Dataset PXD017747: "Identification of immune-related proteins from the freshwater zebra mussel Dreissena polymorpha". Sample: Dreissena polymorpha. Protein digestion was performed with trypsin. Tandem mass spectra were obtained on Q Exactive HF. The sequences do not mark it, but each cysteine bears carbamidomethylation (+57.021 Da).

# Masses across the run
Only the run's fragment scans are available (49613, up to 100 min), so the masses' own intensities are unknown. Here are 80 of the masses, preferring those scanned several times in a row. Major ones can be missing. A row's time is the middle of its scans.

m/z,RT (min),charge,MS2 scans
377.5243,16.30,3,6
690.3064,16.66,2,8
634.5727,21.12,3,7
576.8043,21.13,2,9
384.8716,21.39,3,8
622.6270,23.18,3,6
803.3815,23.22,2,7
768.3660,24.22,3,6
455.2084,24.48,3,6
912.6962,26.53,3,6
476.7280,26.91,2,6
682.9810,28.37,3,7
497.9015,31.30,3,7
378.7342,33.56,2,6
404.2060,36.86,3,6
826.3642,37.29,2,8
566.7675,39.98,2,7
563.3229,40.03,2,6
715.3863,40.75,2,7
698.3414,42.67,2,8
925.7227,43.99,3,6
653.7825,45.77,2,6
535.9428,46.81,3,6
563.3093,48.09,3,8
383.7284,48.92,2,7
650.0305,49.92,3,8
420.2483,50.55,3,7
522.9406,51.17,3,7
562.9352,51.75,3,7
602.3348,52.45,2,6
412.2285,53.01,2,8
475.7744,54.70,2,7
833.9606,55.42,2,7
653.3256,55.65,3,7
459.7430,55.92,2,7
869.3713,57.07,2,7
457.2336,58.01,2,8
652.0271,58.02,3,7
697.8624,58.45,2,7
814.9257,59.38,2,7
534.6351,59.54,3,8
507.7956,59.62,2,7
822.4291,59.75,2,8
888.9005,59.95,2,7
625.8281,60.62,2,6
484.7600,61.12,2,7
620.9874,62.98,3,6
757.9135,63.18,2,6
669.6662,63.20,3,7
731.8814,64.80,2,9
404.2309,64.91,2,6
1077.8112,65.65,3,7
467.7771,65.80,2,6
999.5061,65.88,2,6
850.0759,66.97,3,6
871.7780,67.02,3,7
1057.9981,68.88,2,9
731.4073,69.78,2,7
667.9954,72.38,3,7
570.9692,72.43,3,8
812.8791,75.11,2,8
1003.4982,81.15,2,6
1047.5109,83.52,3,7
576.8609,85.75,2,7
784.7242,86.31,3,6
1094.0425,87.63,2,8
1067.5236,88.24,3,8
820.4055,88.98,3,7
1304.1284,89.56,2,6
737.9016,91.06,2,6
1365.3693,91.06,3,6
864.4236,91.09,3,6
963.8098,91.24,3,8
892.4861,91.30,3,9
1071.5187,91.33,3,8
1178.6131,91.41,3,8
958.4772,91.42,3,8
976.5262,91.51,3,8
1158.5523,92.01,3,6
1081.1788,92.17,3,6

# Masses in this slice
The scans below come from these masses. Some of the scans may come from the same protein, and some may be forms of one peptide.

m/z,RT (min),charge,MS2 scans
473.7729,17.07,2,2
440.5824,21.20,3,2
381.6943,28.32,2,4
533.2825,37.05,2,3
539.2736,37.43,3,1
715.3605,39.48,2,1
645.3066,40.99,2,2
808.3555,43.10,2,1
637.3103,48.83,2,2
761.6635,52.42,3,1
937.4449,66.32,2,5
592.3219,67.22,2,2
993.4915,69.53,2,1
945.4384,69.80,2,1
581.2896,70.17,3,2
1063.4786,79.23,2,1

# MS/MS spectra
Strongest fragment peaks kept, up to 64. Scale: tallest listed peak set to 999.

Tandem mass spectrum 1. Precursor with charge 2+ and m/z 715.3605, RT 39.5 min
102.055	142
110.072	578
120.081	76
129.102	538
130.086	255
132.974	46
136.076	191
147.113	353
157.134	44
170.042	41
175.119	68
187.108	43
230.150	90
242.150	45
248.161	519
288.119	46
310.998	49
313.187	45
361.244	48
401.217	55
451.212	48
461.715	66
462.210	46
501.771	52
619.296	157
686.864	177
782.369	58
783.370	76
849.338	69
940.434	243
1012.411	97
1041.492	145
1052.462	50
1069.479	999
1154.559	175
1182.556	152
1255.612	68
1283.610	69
Fragment matches: y1+ +K = 147.113, y2+ +T = 248.161, y3+ +I = 361.244, b3+ +RYM = 451.212, b5+ +PA = 619.296, b6+ +Y = 782.369, b8+ +TG = 940.434, b9+ +E = 1069.479, b10+ +I = 1182.556, b11+ +T = 1283.610, y1-H2O+ = 129.102, y1-NH3+ = 130.086, y2-H2O+ = 230.150, y11-H2O+ = 1255.612, b8-H2O++ = 461.715, b8-NH3++ = 462.210, a10+ = 1154.559, internal TGE = 288.119, Imm-E = 102.055, Imm-Y = 136.076
Possible peptides:
1. RYMPAYTGEITK: 99%

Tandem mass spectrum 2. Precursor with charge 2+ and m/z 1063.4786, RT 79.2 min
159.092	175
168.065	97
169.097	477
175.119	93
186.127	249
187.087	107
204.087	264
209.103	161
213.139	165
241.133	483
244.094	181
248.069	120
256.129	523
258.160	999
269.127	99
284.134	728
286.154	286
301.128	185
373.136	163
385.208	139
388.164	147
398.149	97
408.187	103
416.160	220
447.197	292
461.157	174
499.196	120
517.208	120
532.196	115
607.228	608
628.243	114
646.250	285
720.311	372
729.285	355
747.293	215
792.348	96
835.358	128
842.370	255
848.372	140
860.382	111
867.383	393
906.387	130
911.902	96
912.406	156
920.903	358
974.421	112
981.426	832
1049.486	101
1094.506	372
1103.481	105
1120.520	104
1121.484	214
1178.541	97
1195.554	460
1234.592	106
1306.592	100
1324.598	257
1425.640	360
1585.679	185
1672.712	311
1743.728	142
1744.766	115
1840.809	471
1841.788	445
Fragment matches: y3+ +HAG = 284.134, y4+ +Y = 447.197, y5+ +C = 607.228, y6+ +L = 720.311, y7+ +F = 867.383, y8+ +N = 981.426, y9+ +I = 1094.506, y10+ +T = 1195.554, y11+ +E = 1324.598, y12+ +T = 1425.640, y13+ +C = 1585.679, y14+ +S = 1672.712, y15+ +A = 1743.728, y16+ +P = 1840.809, y16++ = 920.903, b2+ +WV = 286.154, y10-NH3+ = 1178.541, y11-H2O+ = 1306.592, y16-H2O++ = 911.902, a2+ = 258.160, internal PA = 169.097, internal HA = 209.103, internal SC = 248.069, internal PAS = 256.129, internal YH = 301.128, internal PASC = 416.160, internal CYH = 461.157, internal PASCT = 517.208, internal CYHA = 532.196, internal PASCTE = 646.250, Imm-W = 159.092, y16-H2O++ 13C = 912.406
Possible peptides:
1. WVPASCTETINFLCYHAG: 75%

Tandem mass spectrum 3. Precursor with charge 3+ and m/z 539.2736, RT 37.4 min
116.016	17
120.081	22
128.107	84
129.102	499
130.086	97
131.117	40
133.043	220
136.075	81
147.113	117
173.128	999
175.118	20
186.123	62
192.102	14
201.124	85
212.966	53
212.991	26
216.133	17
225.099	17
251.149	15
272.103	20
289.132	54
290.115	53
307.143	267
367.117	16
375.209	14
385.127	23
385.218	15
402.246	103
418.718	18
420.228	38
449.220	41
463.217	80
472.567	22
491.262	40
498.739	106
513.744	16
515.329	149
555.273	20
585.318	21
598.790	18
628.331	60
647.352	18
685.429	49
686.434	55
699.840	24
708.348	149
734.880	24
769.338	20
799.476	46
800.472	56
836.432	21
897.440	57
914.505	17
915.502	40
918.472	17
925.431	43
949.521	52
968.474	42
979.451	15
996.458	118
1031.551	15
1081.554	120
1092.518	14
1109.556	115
Fragment matches: y1+ +K = 147.113, y2+ +C = 307.143, y3+ +L = 420.228, y4+ +A = 491.262, y6+ +GV = 647.352, y8+ +RD = 918.472, y9+ +L = 1031.551, y11++ +SH = 628.331, y12++ +C = 708.348, y12+++ = 472.567, b2+ +SI = 201.124, b9++ = 513.744, b11++ +VA = 598.790, y1-H2O+ = 129.102, y1-NH3+ = 130.086, y2-H2O+ = 289.132, y2-NH3+ = 290.115, y12-NH3++ = 699.840, b7-H2O+ = 836.432, b7-H2O++ = 418.718, a2+ = 173.128, internal SH = 225.099, internal HL = 251.149, internal CSH-H2O = 367.117, internal CSH = 385.127, internal LRD = 385.218, Imm-C(cam) = 133.043
Possible peptides:
1. SICSHLRDGVALCK: 99%

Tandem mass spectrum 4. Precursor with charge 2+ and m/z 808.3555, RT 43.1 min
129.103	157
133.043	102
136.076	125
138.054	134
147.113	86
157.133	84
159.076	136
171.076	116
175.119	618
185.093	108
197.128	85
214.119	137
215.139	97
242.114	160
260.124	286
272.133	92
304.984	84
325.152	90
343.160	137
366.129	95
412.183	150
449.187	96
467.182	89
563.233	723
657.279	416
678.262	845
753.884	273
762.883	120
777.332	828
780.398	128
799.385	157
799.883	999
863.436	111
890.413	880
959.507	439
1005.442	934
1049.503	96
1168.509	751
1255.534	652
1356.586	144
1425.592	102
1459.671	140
Fragment matches: y1+ +R = 175.119, y4+ +NNC = 563.233, y5+ +D = 678.262, y6+ +V = 777.332, y7+ +L = 890.413, y8+ +D = 1005.442, y9+ +Y = 1168.509, y10+ +S = 1255.534, y11+ +T = 1356.586, b2+ +TG = 159.076, b3+ +T = 260.124, b3-H2O+ = 242.114, b4-H2O+ = 343.160, internal SYD = 366.129, Imm-C(cam) = 133.043, Imm-Y = 136.076
Possible peptides:
1. TGTTSYDLVDNNCR: 99%

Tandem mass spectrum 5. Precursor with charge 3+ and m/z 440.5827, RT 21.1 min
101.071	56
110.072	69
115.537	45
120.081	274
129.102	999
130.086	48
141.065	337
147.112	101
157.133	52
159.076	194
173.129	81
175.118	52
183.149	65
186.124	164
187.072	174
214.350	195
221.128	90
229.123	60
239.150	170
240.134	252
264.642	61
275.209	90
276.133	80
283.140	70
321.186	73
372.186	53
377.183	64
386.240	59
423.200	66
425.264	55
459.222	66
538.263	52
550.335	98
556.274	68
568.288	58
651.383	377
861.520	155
Fragment matches: y1+ +K = 147.112, y2+ +K = 275.209, y4+ +FQ = 550.335, y5+ +T = 651.383, y7+ +PI = 861.520, b2+ +AD = 187.072, b4+ +GK = 372.186, b5+ +S = 459.222, b6+ +P = 556.274, y1-H2O+ = 129.102, y1-NH3+ = 130.086, y3-NH3+ = 386.240, b6-H2O+ = 538.263, a2+ = 159.076, internal TFQ = 377.183, Imm-Q = 101.071, Imm-F = 120.081
Possible peptides:
1. ADGKSPITFQKK: 99%

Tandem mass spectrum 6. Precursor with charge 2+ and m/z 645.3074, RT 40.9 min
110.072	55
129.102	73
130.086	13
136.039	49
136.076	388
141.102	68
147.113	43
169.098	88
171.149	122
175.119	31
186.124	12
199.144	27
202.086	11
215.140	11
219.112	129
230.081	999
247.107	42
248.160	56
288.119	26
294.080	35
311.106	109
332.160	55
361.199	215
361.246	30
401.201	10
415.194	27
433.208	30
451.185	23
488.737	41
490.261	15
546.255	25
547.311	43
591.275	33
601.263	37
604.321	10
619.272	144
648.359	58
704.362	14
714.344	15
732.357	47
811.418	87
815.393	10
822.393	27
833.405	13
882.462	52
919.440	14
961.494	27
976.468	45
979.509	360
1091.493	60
Compared with scan 1, this peptide measures about 140.11 Da lighter. Recurring here: that scan's y1+, y2+ and y3+. Moved by the same mass: that scan's b3+ to 311.106 (b2+ here).
Fragment matches: y1+ +K = 147.113, y2+ +T = 248.160, y3+ +I = 361.246, y5+ +GE = 547.311, y6+ +T = 648.359, y7+ +Y = 811.418, y8+ +A = 882.462, y9+ +P = 979.509, y9++ = 490.261, b2+ +YM[+15.9949] = 311.106, y1-H2O+ = 129.102, y1-NH3+ = 130.086, y9-H2O+ = 961.494, b2-CH4SO+ = 247.107, internal TGE = 288.119, internal PAY = 332.160, internal PAYT = 433.208, internal YTGE = 451.185, internal PAYTGE = 619.272, Imm-Y = 136.076
Possible peptides:
1. YM[+15.9949]PAYTGEITK: 99%
Apparently also in the isolation window: VVDGPSMKDWR, 2+, precursor 645.32. Ions: y1+ = 175.119, b2+ = 199.144, y2+ = 361.199, y4+ = 604.321, y6+ = 822.393, y8+ = 976.468, y9+ = 1091.493

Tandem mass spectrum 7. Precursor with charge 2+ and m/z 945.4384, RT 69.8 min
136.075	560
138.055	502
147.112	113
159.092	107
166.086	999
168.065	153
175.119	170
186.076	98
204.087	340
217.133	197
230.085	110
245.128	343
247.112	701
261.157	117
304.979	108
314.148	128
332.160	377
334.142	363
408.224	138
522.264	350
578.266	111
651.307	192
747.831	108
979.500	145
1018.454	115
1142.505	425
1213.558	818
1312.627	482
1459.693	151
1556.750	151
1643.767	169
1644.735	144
Fragment matches: y1+ +K = 147.112, y2+ +N = 261.157, y3+ +F = 408.224, y4+ +N = 522.264, y5+ +E = 651.307, y8+ +TNI = 979.500, y9+ +M[+31.9898] = 1142.505, y10+ +A = 1213.558, y11+ +V = 1312.627, y12+ +F = 1459.693, y13+ +P = 1556.750, y14+ +S = 1643.767, b2+ +VM[+15.9949] = 247.112, b3+ +S = 334.142, b5+ +PF = 578.266, internal PF-CO = 217.133, internal PF = 245.128, internal SPF-H2O = 314.148, internal SPF = 332.160
Possible peptides:
1. VM[+15.9949]SPFVAM[+31.9898]TNIENFNK: 90%

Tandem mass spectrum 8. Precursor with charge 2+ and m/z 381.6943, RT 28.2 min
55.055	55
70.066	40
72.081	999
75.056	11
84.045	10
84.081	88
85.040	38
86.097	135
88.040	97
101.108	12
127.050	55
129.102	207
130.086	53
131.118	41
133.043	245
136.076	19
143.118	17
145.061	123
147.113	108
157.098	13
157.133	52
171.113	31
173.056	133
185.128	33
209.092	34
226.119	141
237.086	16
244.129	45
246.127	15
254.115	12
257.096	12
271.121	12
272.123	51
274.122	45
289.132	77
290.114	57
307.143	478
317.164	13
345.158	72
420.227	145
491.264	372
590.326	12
Compared with scan 3, the neutral mass is about 853.42 Da lighter. The peaks in common include that scan's y1+, y2+, y3+ and y4+.
Fragment matches: y1+ +K = 147.113, y2+ +C = 307.143, y3+ +L = 420.227, y4+ +A = 491.264, y5+ +V = 590.326, b2+ +DG = 173.056, b3+ +V = 272.123, y1-H2O+ = 129.102, y1-NH3+ = 130.086, y2-H2O+ = 289.132, y2-NH3+ = 290.114, b3-H2O+ = 254.115, a1+ = 88.040, a2+ = 145.061, a3+ = 244.129, internal VA-CO = 143.118, internal GV = 157.098, internal AL-CO = 157.133, internal VA = 171.113, internal AL = 185.128, internal LC-CO = 246.127, internal LC = 274.122, internal ALC = 345.158, Imm-V = 72.081, Imm-K-NH3 = 84.081, Imm-L/I = 86.097, Imm-K = 101.108, Imm-C(cam) = 133.043
Possible peptides:
1. DGVALCK: 99%

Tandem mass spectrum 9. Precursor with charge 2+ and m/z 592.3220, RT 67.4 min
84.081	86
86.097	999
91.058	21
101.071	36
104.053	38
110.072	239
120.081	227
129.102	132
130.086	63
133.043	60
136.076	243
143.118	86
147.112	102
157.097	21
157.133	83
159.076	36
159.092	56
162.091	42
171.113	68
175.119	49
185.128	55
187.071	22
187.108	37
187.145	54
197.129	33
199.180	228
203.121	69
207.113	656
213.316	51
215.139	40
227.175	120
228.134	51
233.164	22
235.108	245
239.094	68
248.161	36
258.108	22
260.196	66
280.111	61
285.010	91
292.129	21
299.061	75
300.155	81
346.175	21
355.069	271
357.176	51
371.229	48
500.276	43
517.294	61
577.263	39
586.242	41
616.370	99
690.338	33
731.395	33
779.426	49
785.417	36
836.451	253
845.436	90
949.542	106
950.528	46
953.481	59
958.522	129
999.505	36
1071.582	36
Fragment matches: y1+ +K = 147.112, y2+ +I = 260.196, y4+ +QE = 517.294, y5+ +V = 616.370, y6+ +Y = 779.426, y7+ +G = 836.451, y8+ +I = 949.542, b2+ +SF = 235.108, y1-H2O+ = 129.102, y1-NH3+ = 130.086, y3-H2O+ = 371.229, y4-NH3+ = 500.276, a2+ = 207.113, internal IG-CO = 143.118, internal IG = 171.113, internal VQ = 228.134, internal QE = 258.108, internal VQE = 357.176, Imm-K-NH3 = 84.081, Imm-L/I = 86.097, Imm-Q = 101.071, Imm-F = 120.081, Imm-Y = 136.076
Possible peptides:
1. SFIGYVQEIK: 99%

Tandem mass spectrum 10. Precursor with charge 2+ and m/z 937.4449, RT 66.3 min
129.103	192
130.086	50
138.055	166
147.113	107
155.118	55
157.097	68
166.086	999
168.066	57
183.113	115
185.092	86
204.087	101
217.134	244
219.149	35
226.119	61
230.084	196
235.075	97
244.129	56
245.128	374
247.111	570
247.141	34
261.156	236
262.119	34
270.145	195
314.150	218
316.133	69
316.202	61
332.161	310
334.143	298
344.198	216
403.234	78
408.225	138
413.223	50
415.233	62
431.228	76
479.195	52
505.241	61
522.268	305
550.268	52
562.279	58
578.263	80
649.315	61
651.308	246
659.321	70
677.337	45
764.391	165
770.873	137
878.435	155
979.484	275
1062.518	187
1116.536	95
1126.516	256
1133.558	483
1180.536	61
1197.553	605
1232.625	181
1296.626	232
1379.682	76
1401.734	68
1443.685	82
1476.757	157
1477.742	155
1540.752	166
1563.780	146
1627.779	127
Against scan 7, this peptide measures about 15.99 Da lighter. Shared peaks include that scan's b3+, b5+, y1+, y2+, y3+, y4+, y5+ and y8+. Moved by the same mass: that scan's y9+ to 1126.516, y10+ to 1197.553, y11+ to 1296.626, y12+ to 1443.685, y13+ to 1540.752.
Fragment matches: y1+ +K = 147.113, y2+ +N = 261.156, y3+ +F = 408.225, y4+ +N = 522.268, y5+ +E = 651.308, y6+ +I = 764.391, y7+ +N = 878.435, y8+ +T = 979.484, y9+ +M[+15.9949] = 1126.516, y10+ +A = 1197.553, y11+ +V = 1296.626, y12+ +F = 1443.685, y13+ +P = 1540.752, y13++ = 770.873, y14+ +S = 1627.779, b2+ +VM[+15.9949] = 247.111, b3+ +S = 334.143, b5+ +PF = 578.263, b6+ +V = 677.337, y1-H2O+ = 129.103, y1-NH3+ = 130.086, y2-NH3+ = 244.129, y4-NH3+ = 505.241, y9-CH4SO+ = 1062.518, y10-CH4SO+ = 1133.558, y10-NH3+ = 1180.536, y11-CH4SO+ = 1232.625, y14-CH4SO+ = 1563.780, b2-CH4SO+ = 183.113, b3-CH4SO+ = 270.145, b3-H2O+ = 316.133, b6-H2O+ = 659.321, a5+ = 550.268, internal SP-CO = 157.097, internal SP = 185.092, internal PF-CO = 217.134, internal M[+15.9949]S = 235.075, internal PF = 245.128, internal NF = 262.119, internal SPF-H2O = 314.150, internal SPF = 332.161, internal PFV = 344.198, internal PFVA = 415.233, internal SPFV = 431.228, internal M[+15.9949]SPF = 479.195
Possible peptides:
1. VM[+15.9949]SPFVAM[+15.9949]TNIENFNK: 99%

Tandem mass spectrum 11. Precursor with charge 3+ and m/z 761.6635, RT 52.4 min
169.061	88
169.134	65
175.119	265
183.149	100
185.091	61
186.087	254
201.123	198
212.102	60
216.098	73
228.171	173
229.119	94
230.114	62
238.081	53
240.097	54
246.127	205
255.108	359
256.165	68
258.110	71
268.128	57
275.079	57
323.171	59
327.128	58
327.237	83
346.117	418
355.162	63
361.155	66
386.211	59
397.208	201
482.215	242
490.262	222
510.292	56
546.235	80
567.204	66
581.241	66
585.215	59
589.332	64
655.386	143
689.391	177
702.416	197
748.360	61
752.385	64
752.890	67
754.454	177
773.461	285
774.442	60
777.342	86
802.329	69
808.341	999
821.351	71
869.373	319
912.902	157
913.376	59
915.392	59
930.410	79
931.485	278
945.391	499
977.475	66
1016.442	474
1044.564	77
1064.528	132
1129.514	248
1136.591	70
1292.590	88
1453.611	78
Fragment matches: y1+ +R = 175.119, y3+ +CF = 482.215, y6+ +PND = 808.341, y7+ +H = 945.391, y8+ +A = 1016.442, y9+ +I = 1129.514, y10+ +Y = 1292.590, y12++ +TC = 777.342, y14++ +PS = 869.373, y15++ +S = 912.902, b2+ +AN = 186.087, b3+ +C = 346.117, b5+ +LS = 546.235, b2-NH3+ = 169.061, internal SP = 185.091, internal LS = 201.123, internal PN = 212.102, internal NC = 275.079, internal PND = 327.128, internal CLS = 361.155
Possible peptides:
1. ANCLSPSTCYIAHPNDCFR: 99%

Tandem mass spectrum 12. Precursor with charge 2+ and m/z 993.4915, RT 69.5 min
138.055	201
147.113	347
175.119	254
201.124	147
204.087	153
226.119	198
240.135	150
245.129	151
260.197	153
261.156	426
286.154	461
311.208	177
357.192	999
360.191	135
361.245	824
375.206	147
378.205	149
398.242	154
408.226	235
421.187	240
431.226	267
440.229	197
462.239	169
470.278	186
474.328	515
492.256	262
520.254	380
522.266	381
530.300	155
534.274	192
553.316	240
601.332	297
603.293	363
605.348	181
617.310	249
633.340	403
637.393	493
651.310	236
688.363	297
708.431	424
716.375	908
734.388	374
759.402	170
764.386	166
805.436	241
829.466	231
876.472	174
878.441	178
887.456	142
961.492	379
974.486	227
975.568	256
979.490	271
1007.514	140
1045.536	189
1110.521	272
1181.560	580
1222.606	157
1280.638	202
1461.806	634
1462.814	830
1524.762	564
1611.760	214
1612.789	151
Relative to scan 10, the neutral mass is about 112.09 Da heavier. Recurring here: that scan's y1+, y2+, y3+, y4+, y5+, y6+, y7+ and y8+.
Fragment matches: y1+ +K = 147.113, y2+ +N = 261.156, y3+ +F = 408.226, y4+ +N = 522.266, y5+ +E = 651.310, y6+ +I = 764.386, y7+ +N = 878.441, y8+ +T = 979.490, y9+ +M = 1110.521, y10+ +A = 1181.560, y11+ +V = 1280.638, y13+ +PF = 1524.762, y14+ +S = 1611.760, b3+ +KVM[+15.9949] = 375.206, b4+ +S = 462.239, b7+ +PFV = 805.436, b8+ +A = 876.472, b9+ +M = 1007.514, b11+ +TN = 1222.606, y8-H2O+ = 961.492, b3-CH4SO+ = 311.208, b3-H2O+ = 357.192, b4-CH4SO+ = 398.242, b11-NH3++ = 603.293
Possible peptides:
1. KVM[+15.9949]SPFVAMTNIENFNK: 99%

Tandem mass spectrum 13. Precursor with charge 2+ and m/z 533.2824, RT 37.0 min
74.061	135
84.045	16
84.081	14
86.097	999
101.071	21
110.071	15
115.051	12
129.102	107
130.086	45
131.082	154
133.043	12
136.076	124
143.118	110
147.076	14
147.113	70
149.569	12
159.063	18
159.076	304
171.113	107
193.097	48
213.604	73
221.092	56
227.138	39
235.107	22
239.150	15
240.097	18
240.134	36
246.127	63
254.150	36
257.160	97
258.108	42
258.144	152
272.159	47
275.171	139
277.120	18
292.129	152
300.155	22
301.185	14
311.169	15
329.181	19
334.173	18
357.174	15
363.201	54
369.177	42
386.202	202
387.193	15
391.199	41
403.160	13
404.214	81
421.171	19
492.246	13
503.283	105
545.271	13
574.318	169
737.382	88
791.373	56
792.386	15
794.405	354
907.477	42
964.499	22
Fragment matches: y1+ +K = 147.113, y2+ +Q = 275.171, y3+ +E = 404.214, y4+ +V = 503.283, y5+ +A = 574.318, y6+ +Y = 737.382, y7+ +G = 794.405, y8+ +L = 907.477, y9+ +G = 964.499, b2+ +TG = 159.076, b3+ +L = 272.159, b4+ +G = 329.181, b5+ +Y = 492.246, y1-H2O+ = 129.102, y1-NH3+ = 130.086, y2-H2O+ = 257.160, y2-NH3+ = 258.144, y3-H2O+ = 386.202, y3-NH3+ = 387.193, b3-H2O+ = 254.150, b4-H2O+ = 311.169, b6-H2O+ = 545.271, a1+ = 74.061, a2+ = 131.082, a4+ = 301.185, internal GL-CO = 143.118, internal GL = 171.113, internal GY-CO = 193.097, internal GY = 221.092, internal YA = 235.107, internal EQ-H2O = 240.097, internal EQ = 258.108, internal GYA = 292.129, internal AVE = 300.155, internal LGY = 334.173, internal VEQ = 357.174, internal GLGY = 391.199, Imm-E-H2O = 84.045, Imm-K-NH3 = 84.081, Imm-L/I = 86.097, Imm-Q = 101.071, Imm-Y = 136.076
Possible peptides:
1. TGLGYAVEQK: 99%

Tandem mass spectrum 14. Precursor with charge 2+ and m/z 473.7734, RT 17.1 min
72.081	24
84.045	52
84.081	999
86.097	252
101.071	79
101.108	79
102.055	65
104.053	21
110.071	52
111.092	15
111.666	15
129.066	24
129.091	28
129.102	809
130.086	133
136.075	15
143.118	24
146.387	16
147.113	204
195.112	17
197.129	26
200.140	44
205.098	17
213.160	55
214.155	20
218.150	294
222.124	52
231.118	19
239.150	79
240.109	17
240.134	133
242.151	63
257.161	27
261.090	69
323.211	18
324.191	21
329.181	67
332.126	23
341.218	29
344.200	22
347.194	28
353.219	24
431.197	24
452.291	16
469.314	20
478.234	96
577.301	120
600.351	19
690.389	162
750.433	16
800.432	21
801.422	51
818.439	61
Fragment matches: y1+ +K = 147.113, y2+ +A = 218.150, y3+ +E = 347.194, y4+ +M = 478.234, y5+ +V = 577.301, y6+ +I = 690.389, y7+ +Q = 818.439, b2+ +KQ = 257.161, b4+ +IV = 469.314, b5+ +M = 600.351, b7+ +EA = 800.432, y1-H2O+ = 129.102, y1-NH3+ = 130.086, y2-H2O+ = 200.140, y3-H2O+ = 329.181, y7-NH3+ = 801.422, b2-H2O+ = 239.150, b2-NH3+ = 240.134, b3-NH3+ = 353.219, b4-NH3+ = 452.291, a1+ = 101.108, internal IV = 213.160, internal QI-CO = 214.155, internal VM = 231.118, internal QI = 242.151, internal ME = 261.090, internal MEA = 332.126, internal QIV = 341.218, internal IVM = 344.200, internal VMEA = 431.197, Imm-V = 72.081, Imm-E-H2O = 84.045, Imm-K-NH3 = 84.081, Imm-L/I = 86.097, Imm-Q = 101.071, Imm-E = 102.055, Imm-M = 104.053
Possible peptides:
1. KQIVMEAK: 99%

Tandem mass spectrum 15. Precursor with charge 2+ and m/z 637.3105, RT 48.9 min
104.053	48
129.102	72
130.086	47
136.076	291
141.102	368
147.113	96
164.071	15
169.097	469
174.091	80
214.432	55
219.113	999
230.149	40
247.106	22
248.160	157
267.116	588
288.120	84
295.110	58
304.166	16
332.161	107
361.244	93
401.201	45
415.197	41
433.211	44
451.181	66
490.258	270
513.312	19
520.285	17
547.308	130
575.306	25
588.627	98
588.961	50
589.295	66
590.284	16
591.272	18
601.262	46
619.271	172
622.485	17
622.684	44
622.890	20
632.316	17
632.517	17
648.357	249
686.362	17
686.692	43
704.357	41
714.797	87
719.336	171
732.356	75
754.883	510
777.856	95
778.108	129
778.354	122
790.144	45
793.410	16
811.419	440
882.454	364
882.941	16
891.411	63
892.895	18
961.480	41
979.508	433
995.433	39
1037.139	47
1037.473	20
Against scan 6, this peptide measures about 15.99 Da lighter. Recurring here: that scan's y2+, y3+, y5+, y6+, y7+, y8+, y9+ and y9++. Shifted by that mass: that scan's b2+ to 295.110.
Fragment matches: y1+ +K = 147.113, y2+ +T = 248.160, y3+ +I = 361.244, y5+ +GE = 547.308, y6+ +T = 648.357, y7+ +Y = 811.419, y8+ +A = 882.454, y9+ +P = 979.508, y9++ = 490.258, b2+ +YM = 295.110, y1-H2O+ = 129.102, y1-NH3+ = 130.086, y2-H2O+ = 230.149, y7-H2O+ = 793.410, a2+ = 267.116, internal PA-CO = 141.102, internal PA = 169.097, internal TGE = 288.120, internal PAY = 332.161, internal TGEI = 401.201, internal PAYT = 433.211, internal YTGE = 451.181, internal PAYTGE = 619.271, Imm-M = 104.053, Imm-Y = 136.076
Possible peptides:
1. YMPAYTGEITK: 99%

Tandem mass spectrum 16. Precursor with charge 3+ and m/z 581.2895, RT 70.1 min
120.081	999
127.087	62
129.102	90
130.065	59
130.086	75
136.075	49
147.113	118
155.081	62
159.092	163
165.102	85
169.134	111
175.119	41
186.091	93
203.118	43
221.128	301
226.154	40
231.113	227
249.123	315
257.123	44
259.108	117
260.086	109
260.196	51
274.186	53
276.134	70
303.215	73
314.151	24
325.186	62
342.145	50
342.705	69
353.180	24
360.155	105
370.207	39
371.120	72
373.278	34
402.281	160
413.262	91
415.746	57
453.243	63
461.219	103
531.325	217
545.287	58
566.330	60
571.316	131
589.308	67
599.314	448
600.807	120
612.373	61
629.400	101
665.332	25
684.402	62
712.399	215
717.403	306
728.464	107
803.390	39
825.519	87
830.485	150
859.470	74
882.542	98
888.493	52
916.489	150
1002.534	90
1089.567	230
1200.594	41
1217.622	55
Fragment matches: y1+ +K = 147.113, y2+ +R = 303.215, y3+ +V = 402.281, y4+ +E = 531.325, y5+ +W = 717.403, y6+ +L = 830.485, y6++ = 415.746, y8+ +GD = 1002.534, y9+ +S = 1089.567, y9++ = 545.287, y10+ +Q = 1217.622, y1-H2O+ = 129.102, y1-NH3+ = 130.086, y10-NH3+ = 1200.594, y10-NH3++ = 600.807, b2-H2O+ = 259.108, b3-H2O+ = 360.155, a2+ = 249.123, internal SGD = 260.086, internal FQ = 276.134, Imm-F = 120.081, Imm-W = 159.092
Possible peptides:
1. EFTFQSGDLWEVRK: 99%
Apparently also in the isolation window: IAREEIFGPVQQIIK, 3+, precursor 581.00. Ions: y2+ = 260.196, y3+ = 373.278, b5+ = 599.314, y5+ = 629.400, b6+ = 712.399, y6+ = 728.464, y7+ = 825.519, b7+ = 859.470, y8+ = 882.542, b8+ = 916.489

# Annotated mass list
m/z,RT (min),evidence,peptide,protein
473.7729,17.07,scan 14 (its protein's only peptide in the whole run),KQIVMEAK,a variant or close relative of Uncharacterized protein (A0A9D4G184) (rests on one peptide)
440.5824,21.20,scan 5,ADGKSPITFQKK,Calponin-homology (CH) domain-containing protein (A0A9D4S1G5)
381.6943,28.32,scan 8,DGVALCK,Calponin-homology (CH) domain-containing protein (A0A9D4S1G5)
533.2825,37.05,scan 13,TGLGYAVEQK,Calponin-homology (CH) domain-containing protein (A0A9D4S1G5)
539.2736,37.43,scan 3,SICSHLRDGVALCK,Calponin-homology (CH) domain-containing protein (A0A9D4S1G5)
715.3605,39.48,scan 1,RYMPAYTGEITK,Calponin-homology (CH) domain-containing protein (A0A9D4S1G5)
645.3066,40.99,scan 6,YM[+15.9949]PAYTGEITK,Calponin-homology (CH) domain-containing protein (A0A9D4S1G5)
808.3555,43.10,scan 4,TGTTSYDLVDNNCR,Chitin-binding type-2 domain-containing protein (A0A9D4C2B9)
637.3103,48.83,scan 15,YMPAYTGEITK,Calponin-homology (CH) domain-containing protein (A0A9D4S1G5)
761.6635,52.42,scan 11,ANCLSPSTCYIAHPNDCFR,Chitin-binding type-2 domain-containing protein (A0A9D4C2B9)
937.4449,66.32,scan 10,VM[+15.9949]SPFVAM[+15.9949]TNIENFNK,Calponin-homology (CH) domain-containing protein (A0A9D4S1G5)
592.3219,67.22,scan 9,SFIGYVQEIK,Chitin-binding type-2 domain-containing protein (A0A9D4C2B9)
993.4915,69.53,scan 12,KVM[+15.9949]SPFVAMTNIENFNK,Calponin-homology (CH) domain-containing protein (A0A9D4S1G5)
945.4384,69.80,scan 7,VM[+15.9949]SPFVAM[+31.9898]TNIENFNK,Calponin-homology (CH) domain-containing protein (A0A9D4S1G5)
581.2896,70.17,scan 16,EFTFQSGDLWEVRK,Calponin-homology (CH) domain-containing protein (A0A9D4S1G5)
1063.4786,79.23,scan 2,WVPASCTETINFLCYHAG (uncertain),-

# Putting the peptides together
- Scans 1, 3, 5, 6, 7, 8, 10, 12, 13, 15 and 16: 9 peptides of Calponin-homology (CH) domain-containing protein (DPMN_010357, A0A9D4S1G5). These scans cover residues 10-19, 58-71, 79-106, 116-129 and 150-161 of its 166 residues.
- Scans 4, 9 and 11: 3 peptides of Chitin-binding type-2 domain-containing protein (DPMN_058598, A0A9D4C2B9). These scans cover residues 51-69, 244-257 and 541-550 of its 565 residues.